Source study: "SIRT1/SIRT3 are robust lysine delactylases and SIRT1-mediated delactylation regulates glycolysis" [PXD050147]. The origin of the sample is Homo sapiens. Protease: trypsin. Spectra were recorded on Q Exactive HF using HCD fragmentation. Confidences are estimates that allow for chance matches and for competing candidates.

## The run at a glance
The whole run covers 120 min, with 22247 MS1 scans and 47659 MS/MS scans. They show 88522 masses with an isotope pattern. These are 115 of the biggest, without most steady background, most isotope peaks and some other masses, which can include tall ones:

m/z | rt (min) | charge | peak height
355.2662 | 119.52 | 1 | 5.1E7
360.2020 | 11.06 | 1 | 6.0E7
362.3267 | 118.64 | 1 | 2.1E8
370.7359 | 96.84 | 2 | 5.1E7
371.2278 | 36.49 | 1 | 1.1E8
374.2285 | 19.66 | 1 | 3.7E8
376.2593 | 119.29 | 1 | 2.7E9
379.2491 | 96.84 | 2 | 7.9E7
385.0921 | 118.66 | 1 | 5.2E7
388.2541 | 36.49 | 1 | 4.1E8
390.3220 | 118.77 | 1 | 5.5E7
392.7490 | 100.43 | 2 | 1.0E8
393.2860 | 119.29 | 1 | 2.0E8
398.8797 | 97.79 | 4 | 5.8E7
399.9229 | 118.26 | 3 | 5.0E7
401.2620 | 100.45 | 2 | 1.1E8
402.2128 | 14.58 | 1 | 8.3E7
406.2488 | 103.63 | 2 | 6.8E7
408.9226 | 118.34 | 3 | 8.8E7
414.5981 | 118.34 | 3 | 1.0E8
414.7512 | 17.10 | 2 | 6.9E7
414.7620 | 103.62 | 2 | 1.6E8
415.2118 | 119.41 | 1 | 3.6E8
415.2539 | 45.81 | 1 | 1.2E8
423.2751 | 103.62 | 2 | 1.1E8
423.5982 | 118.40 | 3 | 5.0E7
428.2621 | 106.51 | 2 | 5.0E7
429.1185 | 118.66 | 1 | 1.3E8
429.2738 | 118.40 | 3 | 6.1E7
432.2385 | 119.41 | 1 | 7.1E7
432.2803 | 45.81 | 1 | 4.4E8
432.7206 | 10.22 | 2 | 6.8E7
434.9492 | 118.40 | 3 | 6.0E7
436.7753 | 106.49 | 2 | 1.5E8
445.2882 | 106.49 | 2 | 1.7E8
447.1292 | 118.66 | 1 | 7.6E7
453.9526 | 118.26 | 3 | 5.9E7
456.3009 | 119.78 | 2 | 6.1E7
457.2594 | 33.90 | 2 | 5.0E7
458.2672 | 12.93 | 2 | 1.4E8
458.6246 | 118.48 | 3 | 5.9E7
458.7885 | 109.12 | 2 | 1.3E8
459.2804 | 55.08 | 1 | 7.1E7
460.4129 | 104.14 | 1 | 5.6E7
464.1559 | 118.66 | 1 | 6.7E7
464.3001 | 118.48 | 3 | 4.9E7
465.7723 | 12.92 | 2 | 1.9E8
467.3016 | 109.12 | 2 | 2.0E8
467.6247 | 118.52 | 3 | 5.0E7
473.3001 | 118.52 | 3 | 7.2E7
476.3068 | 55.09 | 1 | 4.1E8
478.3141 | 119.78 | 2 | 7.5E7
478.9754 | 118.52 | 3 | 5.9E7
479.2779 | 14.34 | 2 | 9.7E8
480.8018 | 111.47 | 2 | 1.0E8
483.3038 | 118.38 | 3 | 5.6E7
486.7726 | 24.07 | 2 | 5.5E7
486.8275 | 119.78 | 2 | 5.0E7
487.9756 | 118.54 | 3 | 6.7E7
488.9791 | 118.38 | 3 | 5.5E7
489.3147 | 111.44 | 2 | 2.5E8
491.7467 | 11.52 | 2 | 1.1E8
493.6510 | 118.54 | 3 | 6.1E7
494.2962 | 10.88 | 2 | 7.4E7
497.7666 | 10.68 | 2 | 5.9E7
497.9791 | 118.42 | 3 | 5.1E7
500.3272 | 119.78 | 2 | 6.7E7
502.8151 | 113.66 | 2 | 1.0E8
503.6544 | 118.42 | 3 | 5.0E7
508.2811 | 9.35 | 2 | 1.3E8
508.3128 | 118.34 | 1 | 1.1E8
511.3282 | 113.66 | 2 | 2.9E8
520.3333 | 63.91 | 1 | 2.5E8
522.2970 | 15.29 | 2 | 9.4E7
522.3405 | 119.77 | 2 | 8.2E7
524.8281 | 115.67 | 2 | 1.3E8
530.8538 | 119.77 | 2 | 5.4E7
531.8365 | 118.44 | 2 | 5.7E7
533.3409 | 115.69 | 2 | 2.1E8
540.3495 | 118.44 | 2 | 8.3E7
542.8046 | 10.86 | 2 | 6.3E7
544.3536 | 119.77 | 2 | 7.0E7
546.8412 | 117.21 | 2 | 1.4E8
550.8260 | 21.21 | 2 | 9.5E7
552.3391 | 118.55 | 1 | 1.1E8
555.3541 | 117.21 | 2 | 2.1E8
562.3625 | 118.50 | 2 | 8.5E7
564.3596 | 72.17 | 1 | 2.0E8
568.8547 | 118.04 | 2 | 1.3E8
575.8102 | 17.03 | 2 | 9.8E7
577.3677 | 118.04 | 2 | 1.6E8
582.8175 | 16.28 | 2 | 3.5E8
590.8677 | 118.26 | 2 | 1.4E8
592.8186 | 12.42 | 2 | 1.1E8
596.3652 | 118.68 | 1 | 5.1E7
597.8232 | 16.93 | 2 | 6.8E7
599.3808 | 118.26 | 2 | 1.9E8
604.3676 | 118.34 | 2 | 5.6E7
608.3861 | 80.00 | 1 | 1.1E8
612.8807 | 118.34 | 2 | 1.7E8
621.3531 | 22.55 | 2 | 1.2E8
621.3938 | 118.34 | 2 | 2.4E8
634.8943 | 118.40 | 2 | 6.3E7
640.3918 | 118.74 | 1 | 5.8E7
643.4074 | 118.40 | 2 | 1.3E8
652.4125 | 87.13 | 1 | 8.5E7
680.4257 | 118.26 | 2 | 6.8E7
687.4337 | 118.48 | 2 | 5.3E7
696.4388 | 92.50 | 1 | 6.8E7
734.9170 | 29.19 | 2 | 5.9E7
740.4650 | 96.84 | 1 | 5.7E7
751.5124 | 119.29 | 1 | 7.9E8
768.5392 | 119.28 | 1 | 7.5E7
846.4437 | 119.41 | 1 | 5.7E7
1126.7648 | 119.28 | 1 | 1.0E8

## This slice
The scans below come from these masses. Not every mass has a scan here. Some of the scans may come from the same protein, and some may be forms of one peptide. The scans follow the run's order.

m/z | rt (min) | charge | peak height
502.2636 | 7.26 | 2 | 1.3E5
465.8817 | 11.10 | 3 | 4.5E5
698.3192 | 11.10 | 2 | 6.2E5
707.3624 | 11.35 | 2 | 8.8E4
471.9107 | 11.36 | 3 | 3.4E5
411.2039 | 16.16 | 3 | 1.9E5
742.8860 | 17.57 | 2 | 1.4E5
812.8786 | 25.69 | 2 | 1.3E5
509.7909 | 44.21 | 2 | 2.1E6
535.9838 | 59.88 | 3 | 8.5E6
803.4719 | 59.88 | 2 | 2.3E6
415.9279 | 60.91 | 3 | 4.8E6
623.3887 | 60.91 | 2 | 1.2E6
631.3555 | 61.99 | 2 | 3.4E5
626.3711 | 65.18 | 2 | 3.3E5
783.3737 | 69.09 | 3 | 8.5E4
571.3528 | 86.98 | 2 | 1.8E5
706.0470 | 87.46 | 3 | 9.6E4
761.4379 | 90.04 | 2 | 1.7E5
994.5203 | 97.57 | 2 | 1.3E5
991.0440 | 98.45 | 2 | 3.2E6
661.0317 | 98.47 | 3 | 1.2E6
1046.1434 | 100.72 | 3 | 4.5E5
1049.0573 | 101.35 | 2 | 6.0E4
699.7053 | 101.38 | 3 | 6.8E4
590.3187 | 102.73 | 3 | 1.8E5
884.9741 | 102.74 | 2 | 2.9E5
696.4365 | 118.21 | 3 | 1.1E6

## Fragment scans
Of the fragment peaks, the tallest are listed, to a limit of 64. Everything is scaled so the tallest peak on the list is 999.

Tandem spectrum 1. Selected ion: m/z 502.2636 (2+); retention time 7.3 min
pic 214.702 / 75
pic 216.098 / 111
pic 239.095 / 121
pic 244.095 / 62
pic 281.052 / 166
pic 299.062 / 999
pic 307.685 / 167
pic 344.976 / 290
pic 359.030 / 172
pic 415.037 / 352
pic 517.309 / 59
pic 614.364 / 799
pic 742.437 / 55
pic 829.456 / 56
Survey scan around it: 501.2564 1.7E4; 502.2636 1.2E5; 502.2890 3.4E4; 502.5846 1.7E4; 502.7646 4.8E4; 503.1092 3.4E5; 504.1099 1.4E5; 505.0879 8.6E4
Proposed sequence: SSSQPAAK[Lactyl]R - possible
Fragment assignments:
* 614.364 = y(5)
* 307.685 = y(5)(2+)
* 244.095 = b(3)-18
* 517.309 = y(4)
* 829.456 = y(7)

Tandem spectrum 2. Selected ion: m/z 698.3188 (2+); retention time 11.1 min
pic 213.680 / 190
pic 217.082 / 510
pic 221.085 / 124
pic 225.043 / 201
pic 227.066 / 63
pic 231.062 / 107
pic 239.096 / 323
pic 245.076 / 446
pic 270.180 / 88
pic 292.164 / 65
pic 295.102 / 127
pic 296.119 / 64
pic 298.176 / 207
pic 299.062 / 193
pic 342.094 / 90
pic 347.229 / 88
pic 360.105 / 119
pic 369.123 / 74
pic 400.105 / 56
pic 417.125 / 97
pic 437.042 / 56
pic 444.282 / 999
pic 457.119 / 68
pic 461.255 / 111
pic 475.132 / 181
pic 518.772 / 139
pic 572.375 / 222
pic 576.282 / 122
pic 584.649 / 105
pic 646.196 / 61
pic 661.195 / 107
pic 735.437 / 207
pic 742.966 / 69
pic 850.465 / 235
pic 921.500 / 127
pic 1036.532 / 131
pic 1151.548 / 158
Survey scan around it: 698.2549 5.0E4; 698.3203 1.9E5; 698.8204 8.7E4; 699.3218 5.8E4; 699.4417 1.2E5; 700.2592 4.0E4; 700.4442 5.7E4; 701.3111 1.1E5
Proposed sequence: DEDDADYKPK[Lactyl]K - probable
Fragment assignments:
* 444.282 = y(3)
* 217.082 = a(2)
* 245.076 = b(2)
* 850.465 = y(6)
* 572.375 = y(4)
* 298.176 = int PK[Lactyl]
* 735.437 = y(5)
* 475.132 = b(4)
* 1151.548 = y(9)
* 518.772 = y(8)(2+)
* 1036.532 = y(8)
* 921.500 = y(7)
* 576.282 = y(9)(2+)
* 360.105 = b(3)
* 461.255 = y(7)(2+)
* 661.195 = b(6)
* 231.062 = int DD
* 417.125 = int DDAD
* 342.094 = b(3)-18
* 347.229 = y(2)
* 270.180 = int PK[Lactyl]-28
* 457.119 = b(4)-18
* 292.164 = int YK
* 227.066 = b(2)-18

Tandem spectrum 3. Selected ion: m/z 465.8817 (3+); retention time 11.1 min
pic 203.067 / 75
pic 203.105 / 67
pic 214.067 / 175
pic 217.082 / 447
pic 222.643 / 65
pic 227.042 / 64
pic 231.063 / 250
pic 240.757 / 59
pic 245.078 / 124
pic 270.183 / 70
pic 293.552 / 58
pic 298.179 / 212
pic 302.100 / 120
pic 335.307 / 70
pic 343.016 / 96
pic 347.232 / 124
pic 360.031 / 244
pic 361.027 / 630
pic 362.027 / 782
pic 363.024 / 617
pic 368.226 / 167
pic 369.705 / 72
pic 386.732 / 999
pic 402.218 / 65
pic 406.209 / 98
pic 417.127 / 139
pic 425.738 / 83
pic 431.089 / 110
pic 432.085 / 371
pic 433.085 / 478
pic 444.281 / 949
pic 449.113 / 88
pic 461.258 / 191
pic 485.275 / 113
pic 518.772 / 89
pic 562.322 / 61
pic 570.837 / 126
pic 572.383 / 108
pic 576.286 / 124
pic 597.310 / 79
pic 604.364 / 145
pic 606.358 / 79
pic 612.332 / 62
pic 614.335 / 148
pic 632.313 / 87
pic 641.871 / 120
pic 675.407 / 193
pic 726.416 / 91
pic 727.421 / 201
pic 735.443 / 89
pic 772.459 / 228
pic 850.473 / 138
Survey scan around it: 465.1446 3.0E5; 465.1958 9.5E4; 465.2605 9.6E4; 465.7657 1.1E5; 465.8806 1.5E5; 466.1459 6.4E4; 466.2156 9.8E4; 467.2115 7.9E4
Same neutral mass as scan 2, in a different charge state and at about the same time. Recurring here: scan 2's y(2), y(3), y(4), y(5), y(6), y(7)(2+), y(8)(2+) and y(9)(2+).
Proposed sequence: DEDDADYKPK[Lactyl]K - probable
Fragment assignments:
* 444.281 = y(3)
* 217.082 = a(2)
* 461.258 = y(7)(2+)
* 368.226 = y(5)(2+)
* 417.127 = int DDAD
* 850.473 = y(6)
* 245.078 = b(2)
* 576.286 = y(9)(2+)
* 347.232 = y(2)
* 302.100 = int DDA
* 572.383 = y(4)
* 735.443 = y(5)
* 518.772 = y(8)(2+)
* 425.738 = y(6)(2+)
* 222.643 = y(3)(2+)

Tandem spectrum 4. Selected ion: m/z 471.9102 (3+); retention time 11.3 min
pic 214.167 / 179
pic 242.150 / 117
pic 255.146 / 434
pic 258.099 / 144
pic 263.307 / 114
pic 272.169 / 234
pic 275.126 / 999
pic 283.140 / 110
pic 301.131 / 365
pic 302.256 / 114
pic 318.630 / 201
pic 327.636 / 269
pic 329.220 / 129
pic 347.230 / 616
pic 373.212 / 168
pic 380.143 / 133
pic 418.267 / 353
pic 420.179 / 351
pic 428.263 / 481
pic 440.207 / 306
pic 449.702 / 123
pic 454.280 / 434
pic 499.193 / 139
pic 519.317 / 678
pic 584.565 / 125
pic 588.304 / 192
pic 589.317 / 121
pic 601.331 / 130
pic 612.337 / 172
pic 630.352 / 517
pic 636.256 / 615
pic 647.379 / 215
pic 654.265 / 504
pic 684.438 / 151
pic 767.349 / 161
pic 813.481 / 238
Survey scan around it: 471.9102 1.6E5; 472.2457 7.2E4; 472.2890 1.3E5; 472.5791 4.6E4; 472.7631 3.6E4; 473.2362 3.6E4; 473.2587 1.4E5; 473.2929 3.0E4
Proposed sequence: HHYESLQTAK[Lactyl]K - probable
Fragment assignments:
* 275.126 = b(2)
* 519.317 = y(4)
* 347.230 = y(2)
* 636.256 = b(5)-18
* 630.352 = y(5)-17
* 654.265 = b(5)
* 301.131 = int HY
* 418.267 = y(3)
* 420.179 = b(3)-18
* 327.636 = b(5)(2+)
* 647.379 = y(5)
* 318.630 = b(5)-18(2+)
* 373.212 = int TAK[Lactyl]
* 767.349 = b(6)
* 380.143 = int YES
* 329.220 = y(2)-18
* 242.150 = int LQ

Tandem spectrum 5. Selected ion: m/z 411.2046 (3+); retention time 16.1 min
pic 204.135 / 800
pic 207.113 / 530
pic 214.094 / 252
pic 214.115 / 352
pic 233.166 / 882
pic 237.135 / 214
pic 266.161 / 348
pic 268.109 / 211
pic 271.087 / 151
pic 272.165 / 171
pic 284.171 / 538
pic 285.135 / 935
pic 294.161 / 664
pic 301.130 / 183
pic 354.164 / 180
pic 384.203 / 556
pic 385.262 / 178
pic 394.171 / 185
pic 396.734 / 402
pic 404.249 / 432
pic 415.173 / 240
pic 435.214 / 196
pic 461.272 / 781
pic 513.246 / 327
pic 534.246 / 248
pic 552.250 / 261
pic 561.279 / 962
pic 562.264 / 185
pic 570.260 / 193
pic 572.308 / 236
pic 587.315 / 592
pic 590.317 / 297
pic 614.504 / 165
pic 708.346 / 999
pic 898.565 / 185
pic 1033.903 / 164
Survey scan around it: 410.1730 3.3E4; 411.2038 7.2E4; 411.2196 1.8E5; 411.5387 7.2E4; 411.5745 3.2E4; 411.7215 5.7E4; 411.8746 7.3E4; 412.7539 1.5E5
Proposed sequence: FHVEEEGK[Lactyl]GK - likely
Fragment assignments:
* 285.135 = b(2)
* 204.135 = y(2)
* 461.272 = y(4)
* 384.203 = b(3)
* 404.249 = y(3)
* 513.246 = b(4)
* 590.317 = y(5)
* 534.246 = b(9)-18(2+)
* 572.308 = y(5)-18

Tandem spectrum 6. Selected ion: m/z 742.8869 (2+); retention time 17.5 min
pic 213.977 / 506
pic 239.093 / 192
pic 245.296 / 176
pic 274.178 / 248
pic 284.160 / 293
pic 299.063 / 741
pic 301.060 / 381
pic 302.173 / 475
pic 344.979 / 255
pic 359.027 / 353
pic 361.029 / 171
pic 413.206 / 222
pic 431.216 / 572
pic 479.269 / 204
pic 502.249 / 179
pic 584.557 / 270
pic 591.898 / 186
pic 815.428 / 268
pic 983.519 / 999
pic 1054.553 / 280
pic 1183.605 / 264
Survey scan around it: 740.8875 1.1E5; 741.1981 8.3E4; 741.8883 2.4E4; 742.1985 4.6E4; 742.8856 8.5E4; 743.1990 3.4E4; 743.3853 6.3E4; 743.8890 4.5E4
Proposed sequence: K[Lactyl]TEAPAAPAAQETK - possible
Fragment assignments:
* 983.519 = y(10)
* 431.216 = b(3)
* 302.173 = b(2)
* 284.160 = b(2)-18
* 1054.553 = y(11)
* 815.428 = y(8)
* 1183.605 = y(12)
* 274.178 = a(2)
* 413.206 = b(3)-18
* 502.249 = b(4)

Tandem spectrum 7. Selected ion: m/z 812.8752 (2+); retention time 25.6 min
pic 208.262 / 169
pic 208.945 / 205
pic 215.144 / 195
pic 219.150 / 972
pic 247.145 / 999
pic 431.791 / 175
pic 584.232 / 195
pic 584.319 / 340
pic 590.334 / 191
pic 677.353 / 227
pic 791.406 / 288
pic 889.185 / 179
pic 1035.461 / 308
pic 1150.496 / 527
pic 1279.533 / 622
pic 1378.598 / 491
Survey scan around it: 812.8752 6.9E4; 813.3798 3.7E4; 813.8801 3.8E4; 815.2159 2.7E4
Proposed sequence: VFVEDDENSSQK[Lactyl]R - probable
Fragment assignments:
* 247.145 = b(2)
* 219.150 = a(2)
* 1279.533 = y(10)
* 1150.496 = y(9)
* 1378.598 = y(11)
* 1035.461 = y(8)
* 791.406 = y(6)
* 677.353 = y(5)
* 590.334 = y(4)

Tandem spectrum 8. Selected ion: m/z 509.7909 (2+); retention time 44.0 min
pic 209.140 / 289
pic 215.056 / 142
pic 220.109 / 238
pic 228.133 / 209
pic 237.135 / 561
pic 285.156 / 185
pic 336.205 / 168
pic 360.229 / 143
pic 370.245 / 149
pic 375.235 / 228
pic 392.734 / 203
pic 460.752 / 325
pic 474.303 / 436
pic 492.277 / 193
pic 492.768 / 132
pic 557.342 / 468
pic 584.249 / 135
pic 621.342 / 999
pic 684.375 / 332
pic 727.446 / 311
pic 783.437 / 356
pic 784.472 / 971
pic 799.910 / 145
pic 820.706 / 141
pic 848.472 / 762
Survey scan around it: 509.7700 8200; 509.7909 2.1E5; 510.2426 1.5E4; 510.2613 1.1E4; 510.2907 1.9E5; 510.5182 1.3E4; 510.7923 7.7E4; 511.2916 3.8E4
Proposed sequence: GLGGIM[Oxidation]VK[Lactyl]R - probable
Fragment assignments:
* 621.342 = y(4)
* 784.472 = y(7)-64
* 848.472 = y(7)
* 557.342 = y(4)-64
* 474.303 = y(3)
* 727.446 = y(6)-64
* 375.235 = y(2)
* 228.133 = b(3)
* 285.156 = b(4)

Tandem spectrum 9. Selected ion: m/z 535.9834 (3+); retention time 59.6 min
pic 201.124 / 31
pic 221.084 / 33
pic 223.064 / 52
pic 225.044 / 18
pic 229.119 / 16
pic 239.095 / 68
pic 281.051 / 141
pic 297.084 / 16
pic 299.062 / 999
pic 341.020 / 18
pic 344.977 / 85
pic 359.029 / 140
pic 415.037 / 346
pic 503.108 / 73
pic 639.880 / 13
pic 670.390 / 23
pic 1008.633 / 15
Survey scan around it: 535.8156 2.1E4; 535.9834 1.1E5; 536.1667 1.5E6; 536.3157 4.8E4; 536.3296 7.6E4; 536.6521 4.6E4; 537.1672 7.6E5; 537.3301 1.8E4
Proposed sequence: DLVAQAPLKPK[Lactyl]TPR - unlikely
Fragment assignments:
* 201.124 = a(2)
* 670.390 = y(5)
* 229.119 = b(2)
* 1008.633 = y(8)
* 639.880 = y(11)(2+)

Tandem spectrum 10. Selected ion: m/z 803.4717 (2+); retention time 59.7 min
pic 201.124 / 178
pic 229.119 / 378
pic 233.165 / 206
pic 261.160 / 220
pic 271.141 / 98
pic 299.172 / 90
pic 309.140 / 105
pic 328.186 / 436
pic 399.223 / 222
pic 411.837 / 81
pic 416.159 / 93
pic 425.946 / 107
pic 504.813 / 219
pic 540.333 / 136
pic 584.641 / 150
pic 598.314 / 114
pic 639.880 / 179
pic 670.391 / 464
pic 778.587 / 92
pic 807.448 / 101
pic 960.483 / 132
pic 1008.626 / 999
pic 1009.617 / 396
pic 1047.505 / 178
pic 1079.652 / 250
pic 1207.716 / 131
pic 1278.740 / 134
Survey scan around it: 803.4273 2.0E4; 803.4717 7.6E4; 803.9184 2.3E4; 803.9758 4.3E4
Proposed sequence: DLVAQAPLKPK[Lactyl]TPR - unlikely
Fragment assignments:
* 1008.626 = y(8)
* 670.391 = y(5)
* 328.186 = b(3)
* 229.119 = b(2)
* 1079.652 = y(9)
* 399.223 = b(4)
* 504.813 = y(8)(2+)
* 639.880 = y(11)(2+)
* 201.124 = a(2)
* 540.333 = y(9)(2+)
* 1278.740 = y(11)
* 1207.716 = y(10)
* 598.314 = b(6)
* 271.141 = int AQA
* 299.172 = int VAQ

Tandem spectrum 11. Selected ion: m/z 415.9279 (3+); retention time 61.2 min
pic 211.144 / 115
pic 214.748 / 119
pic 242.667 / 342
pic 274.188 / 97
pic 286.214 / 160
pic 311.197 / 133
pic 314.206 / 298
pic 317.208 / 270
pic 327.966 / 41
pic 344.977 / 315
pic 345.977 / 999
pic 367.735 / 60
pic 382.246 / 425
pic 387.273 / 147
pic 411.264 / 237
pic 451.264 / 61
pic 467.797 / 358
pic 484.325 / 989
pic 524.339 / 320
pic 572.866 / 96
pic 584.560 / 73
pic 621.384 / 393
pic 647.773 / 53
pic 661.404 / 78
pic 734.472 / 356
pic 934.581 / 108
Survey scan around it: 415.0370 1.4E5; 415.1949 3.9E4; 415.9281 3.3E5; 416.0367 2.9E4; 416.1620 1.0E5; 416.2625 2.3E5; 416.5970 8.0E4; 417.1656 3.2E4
Proposed sequence: TPLK[Lactyl]IHPLVR - probable
Fragment assignments:
* 484.325 = y(4)
* 382.246 = y(9)(3+)
* 621.384 = y(5)
* 467.797 = y(7)(2+)
* 734.472 = y(6)
* 242.667 = y(4)(2+)
* 524.339 = y(8)(2+)
* 314.206 = int LK[Lactyl]
* 411.264 = int PLK[Lactyl]
* 286.214 = int LK[Lactyl]-28
* 387.273 = y(3)
* 311.197 = y(5)(2+)
* 211.144 = int PL
* 934.581 = y(7)
* 274.188 = y(2)
* 572.866 = y(9)(2+)
* 661.404 = int PLK[Lactyl]IH
* 367.735 = y(6)(2+)

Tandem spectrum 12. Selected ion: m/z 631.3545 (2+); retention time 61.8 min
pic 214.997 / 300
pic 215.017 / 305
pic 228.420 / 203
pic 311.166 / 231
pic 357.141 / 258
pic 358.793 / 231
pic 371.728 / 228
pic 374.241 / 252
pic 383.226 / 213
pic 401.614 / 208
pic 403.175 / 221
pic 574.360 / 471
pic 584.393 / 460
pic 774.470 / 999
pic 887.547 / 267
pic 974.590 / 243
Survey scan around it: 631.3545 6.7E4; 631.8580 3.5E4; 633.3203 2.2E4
Proposed sequence: ASESISLK[Lactyl]NLK - probable
Fragment assignments:
* 774.470 = y(6)
* 574.360 = y(4)
* 887.547 = y(7)
* 357.141 = b(4)-18
* 374.241 = y(3)
* 974.590 = y(8)

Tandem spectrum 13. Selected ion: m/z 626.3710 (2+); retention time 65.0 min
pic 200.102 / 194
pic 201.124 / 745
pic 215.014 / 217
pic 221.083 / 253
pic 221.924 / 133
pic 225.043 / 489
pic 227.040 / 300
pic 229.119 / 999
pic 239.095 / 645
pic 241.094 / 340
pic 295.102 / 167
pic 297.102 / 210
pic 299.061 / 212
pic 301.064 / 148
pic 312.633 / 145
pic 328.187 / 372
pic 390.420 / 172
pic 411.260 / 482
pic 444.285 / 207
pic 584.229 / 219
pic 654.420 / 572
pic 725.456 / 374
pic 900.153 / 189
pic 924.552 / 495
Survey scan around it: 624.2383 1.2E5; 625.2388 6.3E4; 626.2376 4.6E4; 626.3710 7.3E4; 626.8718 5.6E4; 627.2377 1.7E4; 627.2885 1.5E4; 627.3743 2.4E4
Proposed sequence: DLVAQAPLK[Lactyl]PK - possible; else DLVAQAPLKPK[Lactyl] - unlikely
The fragments leave the site open.
Fragment assignments for the leading candidate:
* 229.119 = b(2)
* 201.124 = a(2)
* 654.420 = y(5)
* 924.552 = y(8)
* 411.260 = int PLK[Lactyl]
* 725.456 = y(6)
* 328.187 = b(3)
* 444.285 = y(3)
* 200.102 = int AQ

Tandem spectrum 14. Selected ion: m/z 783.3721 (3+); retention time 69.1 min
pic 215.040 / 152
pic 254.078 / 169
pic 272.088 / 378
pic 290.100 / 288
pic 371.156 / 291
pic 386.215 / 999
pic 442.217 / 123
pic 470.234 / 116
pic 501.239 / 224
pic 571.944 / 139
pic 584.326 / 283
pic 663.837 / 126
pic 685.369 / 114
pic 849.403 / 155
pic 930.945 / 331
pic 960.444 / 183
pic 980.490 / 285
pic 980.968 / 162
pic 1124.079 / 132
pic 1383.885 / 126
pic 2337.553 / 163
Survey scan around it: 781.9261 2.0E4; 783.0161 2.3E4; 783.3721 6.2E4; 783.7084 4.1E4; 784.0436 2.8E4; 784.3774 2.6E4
Proposed sequence: DSSVVYAK[Lactyl]SLEHSGSLDDPNR - unlikely
Fragment assignments:
* 386.215 = y(3)
* 272.088 = b(3)-18
* 930.945 = y(16)(2+)
* 371.156 = b(4)-18
* 290.100 = b(3)
* 980.490 = y(17)(2+)
* 501.239 = y(4)
* 960.444 = y(9)
* 849.403 = y(15)(2+)
* 470.234 = b(5)-18

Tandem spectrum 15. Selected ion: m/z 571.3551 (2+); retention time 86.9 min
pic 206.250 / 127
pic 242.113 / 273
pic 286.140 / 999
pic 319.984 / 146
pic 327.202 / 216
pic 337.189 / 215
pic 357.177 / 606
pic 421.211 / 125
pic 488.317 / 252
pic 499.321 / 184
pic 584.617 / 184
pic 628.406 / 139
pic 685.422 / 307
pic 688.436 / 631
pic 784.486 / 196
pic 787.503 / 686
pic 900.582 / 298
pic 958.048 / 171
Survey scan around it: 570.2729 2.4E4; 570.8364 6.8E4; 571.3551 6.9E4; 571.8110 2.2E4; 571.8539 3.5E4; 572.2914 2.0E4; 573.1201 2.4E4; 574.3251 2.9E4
Proposed sequence: SGPLVK[Lactyl]SLLR - probable
Fragment assignments:
* 787.503 = y(6)
* 688.436 = y(5)
* 900.582 = y(7)
* 242.113 = b(3)
* 488.317 = y(4)
* 337.189 = b(4)-18
* 499.321 = y(8)(2+)

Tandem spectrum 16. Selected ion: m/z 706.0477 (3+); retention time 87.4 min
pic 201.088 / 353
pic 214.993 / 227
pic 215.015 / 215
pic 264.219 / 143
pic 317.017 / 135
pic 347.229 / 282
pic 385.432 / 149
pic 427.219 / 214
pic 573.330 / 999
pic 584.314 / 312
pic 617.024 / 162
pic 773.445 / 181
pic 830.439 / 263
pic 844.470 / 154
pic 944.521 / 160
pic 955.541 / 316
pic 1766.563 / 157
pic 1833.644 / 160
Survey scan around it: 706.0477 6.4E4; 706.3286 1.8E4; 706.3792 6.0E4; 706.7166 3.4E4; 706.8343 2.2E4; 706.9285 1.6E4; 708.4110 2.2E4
Proposed sequence: KPYVLNDLEAEASLPEK[Lactyl]K - unlikely
Fragment assignments:
* 573.330 = y(4)
* 201.088 = int EA
* 347.229 = y(2)
* 830.439 = b(7)
* 427.219 = int PEK[Lactyl]
* 773.445 = y(6)
* 844.470 = y(7)

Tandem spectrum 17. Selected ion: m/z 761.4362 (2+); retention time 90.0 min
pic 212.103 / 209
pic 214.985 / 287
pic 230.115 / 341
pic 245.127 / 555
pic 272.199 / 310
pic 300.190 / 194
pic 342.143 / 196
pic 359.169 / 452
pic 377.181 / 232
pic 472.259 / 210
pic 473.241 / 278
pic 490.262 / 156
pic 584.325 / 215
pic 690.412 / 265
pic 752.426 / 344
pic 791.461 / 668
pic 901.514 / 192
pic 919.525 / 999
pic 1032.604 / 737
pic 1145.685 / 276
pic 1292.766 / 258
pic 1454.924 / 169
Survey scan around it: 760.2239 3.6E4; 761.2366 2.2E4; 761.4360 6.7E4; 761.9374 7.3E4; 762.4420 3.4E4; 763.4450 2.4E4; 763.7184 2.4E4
Proposed sequence: QTFLLQTTK[Lactyl]LTR - probable
Fragment assignments:
* 919.525 = y(7)
* 1032.604 = y(8)
* 791.461 = y(6)
* 359.169 = b(3)-18
* 752.426 = precursor-18(2+)
* 230.115 = b(2)
* 473.241 = b(4)-17
* 1145.685 = y(9)
* 690.412 = y(5)
* 1292.766 = y(10)
* 377.181 = b(3)
* 472.259 = b(4)-18
* 212.103 = b(2)-18
* 901.514 = y(7)-18
* 490.262 = b(4)

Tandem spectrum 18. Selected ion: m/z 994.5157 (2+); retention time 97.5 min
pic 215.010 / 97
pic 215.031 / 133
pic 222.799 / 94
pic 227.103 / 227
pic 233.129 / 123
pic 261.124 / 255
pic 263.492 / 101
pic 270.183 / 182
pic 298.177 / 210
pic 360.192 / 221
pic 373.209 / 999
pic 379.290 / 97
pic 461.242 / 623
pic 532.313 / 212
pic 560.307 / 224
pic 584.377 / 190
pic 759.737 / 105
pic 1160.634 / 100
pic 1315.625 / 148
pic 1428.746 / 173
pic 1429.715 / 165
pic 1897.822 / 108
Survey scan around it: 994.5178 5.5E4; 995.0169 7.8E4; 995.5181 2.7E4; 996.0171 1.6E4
Proposed sequence: K[Lactyl]PYVLNDLEAEASLPEK - possible
Fragment assignments:
* 373.209 = y(3)
* 461.242 = b(3)
* 261.124 = int PY
* 227.103 = int PE
* 560.307 = b(4)
* 360.192 = int PYV
* 532.313 = a(4)
* 298.177 = b(2)
* 270.183 = a(2)
* 1428.746 = y(13)
* 1315.625 = y(12)
* 233.129 = int PY-28

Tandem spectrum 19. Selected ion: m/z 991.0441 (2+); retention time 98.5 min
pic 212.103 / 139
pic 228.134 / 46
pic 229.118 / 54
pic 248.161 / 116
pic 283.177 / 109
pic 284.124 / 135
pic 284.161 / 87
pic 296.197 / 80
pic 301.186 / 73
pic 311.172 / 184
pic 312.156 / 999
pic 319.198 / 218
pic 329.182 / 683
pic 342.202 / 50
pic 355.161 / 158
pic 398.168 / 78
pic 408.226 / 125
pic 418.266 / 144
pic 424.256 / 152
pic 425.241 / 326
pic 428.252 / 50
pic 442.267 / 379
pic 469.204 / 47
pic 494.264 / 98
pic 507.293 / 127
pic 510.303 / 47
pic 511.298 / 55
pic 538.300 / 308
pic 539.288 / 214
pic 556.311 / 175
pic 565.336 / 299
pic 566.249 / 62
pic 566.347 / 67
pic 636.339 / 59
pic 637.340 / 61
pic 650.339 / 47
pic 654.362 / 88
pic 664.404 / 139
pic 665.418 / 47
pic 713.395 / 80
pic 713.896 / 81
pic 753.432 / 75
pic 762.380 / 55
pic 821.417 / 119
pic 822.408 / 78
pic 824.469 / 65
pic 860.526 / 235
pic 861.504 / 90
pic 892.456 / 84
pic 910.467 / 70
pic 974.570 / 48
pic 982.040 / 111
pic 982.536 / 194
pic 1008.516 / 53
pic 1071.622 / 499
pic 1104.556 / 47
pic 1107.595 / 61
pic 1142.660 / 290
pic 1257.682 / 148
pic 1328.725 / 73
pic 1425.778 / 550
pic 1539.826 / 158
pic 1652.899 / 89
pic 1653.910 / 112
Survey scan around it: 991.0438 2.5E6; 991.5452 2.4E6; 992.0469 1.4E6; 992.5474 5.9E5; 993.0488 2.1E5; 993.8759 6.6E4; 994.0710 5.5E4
Proposed sequence: QK[Lactyl]LNPADAPNPVVFVATK - probable
Fragment assignments:
* 312.156 = b(2)-17
* 329.182 = b(2)
* 1425.778 = y(14)
* 1071.622 = y(10)
* 442.267 = b(3)
* 425.241 = b(3)-17
* 538.300 = b(4)-18
* 565.336 = y(5)
* 1142.660 = y(11)
* 860.526 = y(8)
* 319.198 = y(3)
* 539.288 = b(4)-17
* 982.536 = precursor-17(2+)
* 311.172 = b(2)-18
* 556.311 = b(4)
* 1539.826 = y(15)
* 355.161 = int PADA
* 424.256 = b(3)-18
* 1257.682 = y(12)
* 418.266 = y(4)
* 212.103 = int NP
* 664.404 = y(6)
* 284.124 = int PAD
* 507.293 = int PNPVV
* 408.226 = int PNPV
* 821.417 = b(7)-18
* 248.161 = y(2)
* 1653.910 = y(16)+i
* 982.040 = precursor-18(2+)
* 1652.899 = y(16)
* 654.362 = int PNPVVF
* 892.456 = b(8)-18
* 713.896 = y(14)(2+)+i
* 713.395 = y(14)(2+)
* 296.197 = int PVV
* 398.168 = int NPAD
* 822.408 = b(7)-17
* 301.186 = a(2)
* 1328.725 = y(13)
* 910.467 = b(8)
* 636.339 = b(5)-17
* 428.252 = int K[Lactyl]LN
* 974.570 = y(9)
* 650.339 = b(12)-18(2+)
* 228.134 = int LN

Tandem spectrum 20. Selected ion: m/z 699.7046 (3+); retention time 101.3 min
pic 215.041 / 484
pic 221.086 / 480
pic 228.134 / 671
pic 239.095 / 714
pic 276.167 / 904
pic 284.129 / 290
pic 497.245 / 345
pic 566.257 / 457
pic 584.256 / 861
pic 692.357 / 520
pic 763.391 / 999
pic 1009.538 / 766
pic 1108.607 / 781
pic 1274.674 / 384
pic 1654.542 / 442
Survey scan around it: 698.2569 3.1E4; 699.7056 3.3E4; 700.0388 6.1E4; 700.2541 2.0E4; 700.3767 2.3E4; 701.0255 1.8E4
Proposed sequence: LNPADAPNPVVFVATK[Lactyl]DTR - possible
Fragment assignments:
* 763.391 = y(6)
* 276.167 = y(2)
* 1108.607 = y(9)
* 1009.538 = y(8)
* 228.134 = b(2)
* 692.357 = y(5)
* 566.257 = int PADAPN

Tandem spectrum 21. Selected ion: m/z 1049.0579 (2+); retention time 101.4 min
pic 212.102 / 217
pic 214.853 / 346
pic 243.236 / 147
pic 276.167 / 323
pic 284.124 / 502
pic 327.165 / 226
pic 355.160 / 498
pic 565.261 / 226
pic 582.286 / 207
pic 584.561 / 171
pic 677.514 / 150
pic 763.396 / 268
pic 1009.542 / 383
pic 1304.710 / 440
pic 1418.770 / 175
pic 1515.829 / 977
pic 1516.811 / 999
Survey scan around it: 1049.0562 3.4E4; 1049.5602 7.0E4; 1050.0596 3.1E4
Proposed sequence: LNPADAPNPVVFVATK[Lactyl]DTR - possible
Fragment assignments:
* 1515.829 = y(13)
* 284.124 = int PAD
* 355.160 = int PADA
* 1304.710 = y(11)
* 1009.542 = y(8)
* 276.167 = y(2)
* 763.396 = y(6)
* 565.261 = b(6)-17
* 212.102 = int NP
* 582.286 = b(6)
* 1418.770 = y(12)

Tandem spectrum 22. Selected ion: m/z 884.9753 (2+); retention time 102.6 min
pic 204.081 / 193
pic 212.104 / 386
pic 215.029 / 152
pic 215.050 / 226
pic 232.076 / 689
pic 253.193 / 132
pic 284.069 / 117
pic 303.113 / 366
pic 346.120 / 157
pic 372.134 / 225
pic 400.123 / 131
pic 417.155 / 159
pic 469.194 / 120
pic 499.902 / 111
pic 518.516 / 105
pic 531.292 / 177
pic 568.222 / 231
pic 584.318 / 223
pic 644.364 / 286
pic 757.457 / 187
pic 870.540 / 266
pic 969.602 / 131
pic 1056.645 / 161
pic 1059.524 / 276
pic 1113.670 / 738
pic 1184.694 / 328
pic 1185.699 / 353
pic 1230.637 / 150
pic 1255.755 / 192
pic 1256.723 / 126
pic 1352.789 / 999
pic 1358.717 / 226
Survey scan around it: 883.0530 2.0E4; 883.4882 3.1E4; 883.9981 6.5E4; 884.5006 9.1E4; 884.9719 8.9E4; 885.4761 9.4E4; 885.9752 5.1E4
Proposed sequence: AC[Carbamidomethyl]ANPAAGSVILLENLR - confident
Fragment assignments:
* 1352.789 = y(13)
* 1113.670 = y(10)
* 232.076 = b(2)
* 212.104 = int NP
* 303.113 = b(3)
* 1185.699 = y(11)+i
* 1184.694 = y(11)
* 644.364 = y(5)
* 870.540 = y(7)
* 568.222 = b(6)-17
* 204.081 = a(2)
* 1255.755 = y(12)
* 757.457 = y(6)
* 531.292 = y(4)
* 1056.645 = y(9)
* 417.155 = b(4)
* 346.120 = int C[Carbamidomethyl]AN
* 969.602 = y(8)
* 400.123 = b(4)-17

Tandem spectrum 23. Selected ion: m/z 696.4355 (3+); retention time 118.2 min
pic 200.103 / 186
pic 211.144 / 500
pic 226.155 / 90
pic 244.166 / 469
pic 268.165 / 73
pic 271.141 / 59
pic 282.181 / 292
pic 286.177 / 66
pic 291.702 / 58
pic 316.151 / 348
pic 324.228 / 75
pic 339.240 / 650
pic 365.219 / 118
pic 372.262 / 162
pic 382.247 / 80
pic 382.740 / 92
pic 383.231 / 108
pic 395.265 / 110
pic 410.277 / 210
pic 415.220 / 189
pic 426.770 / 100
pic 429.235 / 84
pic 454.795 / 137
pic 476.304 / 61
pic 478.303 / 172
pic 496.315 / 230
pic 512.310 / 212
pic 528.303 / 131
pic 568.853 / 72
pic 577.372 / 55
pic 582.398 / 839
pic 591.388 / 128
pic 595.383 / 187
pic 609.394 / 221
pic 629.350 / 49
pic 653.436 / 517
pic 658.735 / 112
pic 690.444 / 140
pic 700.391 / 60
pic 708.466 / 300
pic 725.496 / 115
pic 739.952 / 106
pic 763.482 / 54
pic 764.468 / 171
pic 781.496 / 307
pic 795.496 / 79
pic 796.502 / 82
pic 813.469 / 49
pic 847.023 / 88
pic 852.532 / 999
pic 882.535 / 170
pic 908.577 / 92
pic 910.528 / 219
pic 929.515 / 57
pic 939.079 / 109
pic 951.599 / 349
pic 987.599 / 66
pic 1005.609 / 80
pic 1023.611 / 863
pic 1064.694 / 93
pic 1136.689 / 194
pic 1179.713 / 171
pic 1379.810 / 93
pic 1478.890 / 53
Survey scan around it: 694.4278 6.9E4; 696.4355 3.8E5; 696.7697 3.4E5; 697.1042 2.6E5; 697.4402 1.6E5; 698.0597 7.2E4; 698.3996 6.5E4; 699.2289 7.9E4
Proposed sequence: LPLATIVK[Lactyl]DLVAQAPLKPK - probable
Fragment assignments:
* 852.532 = y(8)
* 1023.611 = b(9)
* 582.398 = y(5)
* 339.240 = int PLK
* 653.436 = y(6)
* 211.144 = b(2)
* 244.166 = y(2)
* 951.599 = y(9)
* 316.151 = int K[Lactyl]D
* 781.496 = y(7)
* 708.466 = b(7)
* 282.181 = int PLA
* 496.315 = b(5)
* 609.394 = b(6)
* 512.310 = b(9)(2+)
* 410.277 = int APLK
* 1136.689 = b(10)
* 415.220 = int VK[Lactyl]D
* 595.383 = int PLATIV
* 200.103 = int AQ
* 478.303 = b(5)-18
* 1179.713 = y(11)
* 764.468 = y(7)-17
* 882.535 = y(16)(2+)
* 372.262 = y(3)
* 454.795 = b(8)(2+)
* 528.303 = int IVK[Lactyl]D
* 591.388 = b(6)-18
* 658.735 = y(18)(3+)
* 395.265 = b(4)
* 939.079 = y(17)(2+)
* 383.231 = int PLAT
* 739.952 = y(13)(2+)
* 426.770 = y(8)(2+)
* 1064.694 = y(10)
* 908.577 = b(8)
* 382.740 = y(7)-17(2+)
* 226.155 = y(2)-18
* 847.023 = y(15)(2+)
* 429.235 = int K[Lactyl]DL
* 796.502 = y(14)(2+)
* 1005.609 = b(9)-18
* 324.228 = b(3)
* 268.165 = int LAT-18
* 568.853 = b(10)(2+)
* 987.599 = y(18)(2+)
* 286.177 = int LAT
* 476.304 = y(9)(2+)
* 271.141 = int AQA
* 291.702 = y(5)(2+)
* 1478.890 = y(13)

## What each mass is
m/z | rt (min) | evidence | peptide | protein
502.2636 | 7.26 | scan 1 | SSSQPAAK[Lactyl]R (only a guess) | MTA2, if the peptide is right
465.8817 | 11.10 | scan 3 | DEDDADYKPK[Lactyl]K | TOP1
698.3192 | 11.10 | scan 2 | DEDDADYKPK[Lactyl]K | TOP1
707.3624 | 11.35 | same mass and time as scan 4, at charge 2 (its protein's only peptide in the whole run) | HHYESLQTAK[Lactyl]K | BIN1 (rests on one peptide)
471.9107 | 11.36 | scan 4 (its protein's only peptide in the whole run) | HHYESLQTAK[Lactyl]K | BIN1 (rests on one peptide)
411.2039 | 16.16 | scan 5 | FHVEEEGK[Lactyl]GK (uncertain) | PGK1, if the peptide is right
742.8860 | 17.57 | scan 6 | K[Lactyl]TEAPAAPAAQETK (only a guess) | BASP1, if the peptide is right
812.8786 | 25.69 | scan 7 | VFVEDDENSSQK[Lactyl]R | ZBTB21
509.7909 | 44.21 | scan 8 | GLGGIM[Oxidation]VK[Lactyl]R | MTA2
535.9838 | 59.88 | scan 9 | DLVAQAPLKPK[Lactyl]TPR (only a guess) | MTA2, if the peptide is right
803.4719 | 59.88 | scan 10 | DLVAQAPLKPK[Lactyl]TPR (only a guess) | MTA2, if the peptide is right
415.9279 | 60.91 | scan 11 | TPLK[Lactyl]IHPLVR | MTA2
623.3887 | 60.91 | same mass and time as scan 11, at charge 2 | TPLK[Lactyl]IHPLVR | MTA2
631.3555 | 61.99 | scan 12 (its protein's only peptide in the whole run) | ASESISLK[Lactyl]NLK | LMO7 (rests on one peptide)
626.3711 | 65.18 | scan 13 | DLVAQAPLK[Lactyl]PK (uncertain) | MTA2, if the peptide is right
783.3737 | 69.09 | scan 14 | DSSVVYAK[Lactyl]SLEHSGSLDDPNR (only a guess) | ZBTB21, if the peptide is right
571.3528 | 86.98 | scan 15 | SGPLVK[Lactyl]SLLR | ZBTB21
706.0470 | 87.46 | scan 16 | KPYVLNDLEAEASLPEK[Lactyl]K (only a guess) | NOP16, if the peptide is right
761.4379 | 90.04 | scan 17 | QTFLLQTTK[Lactyl]LTR | MTA2
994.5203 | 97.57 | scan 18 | K[Lactyl]PYVLNDLEAEASLPEK (only a guess) | NOP16, if the peptide is right
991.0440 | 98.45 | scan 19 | QK[Lactyl]LNPADAPNPVVFVATK | MTA2
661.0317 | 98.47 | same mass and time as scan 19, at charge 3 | QK[Lactyl]LNPADAPNPVVFVATK | MTA2
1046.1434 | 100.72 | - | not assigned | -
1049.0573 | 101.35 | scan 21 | LNPADAPNPVVFVATK[Lactyl]DTR (only a guess) | MTA2, if the peptide is right
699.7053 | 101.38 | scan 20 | LNPADAPNPVVFVATK[Lactyl]DTR (only a guess) | MTA2, if the peptide is right
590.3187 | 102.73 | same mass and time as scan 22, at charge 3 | AC[Carbamidomethyl]ANPAAGSVILLENLR | PGK1
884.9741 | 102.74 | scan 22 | AC[Carbamidomethyl]ANPAAGSVILLENLR | PGK1
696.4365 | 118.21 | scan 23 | LPLATIVK[Lactyl]DLVAQAPLKPK | MTA2

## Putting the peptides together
- Scans 7 and 15: 2 peptides of Zinc finger and BTB domain-containing protein 21 (ZBTB21, Q9ULJ3). These scans cover residues 135-147 and 332-341 of its 1066 residues. Scan 14 may belong here too.
- Scans 8, 11, 17, 19 and 23: 5 peptides of Metastasis-associated protein MTA2 (MTA2, O94776). These scans cover residues 452-463, 505-533, 552-560 and 594-611 of its 668 residues. Scans 1, 9, 10, 13, 20 and 21 may belong here too.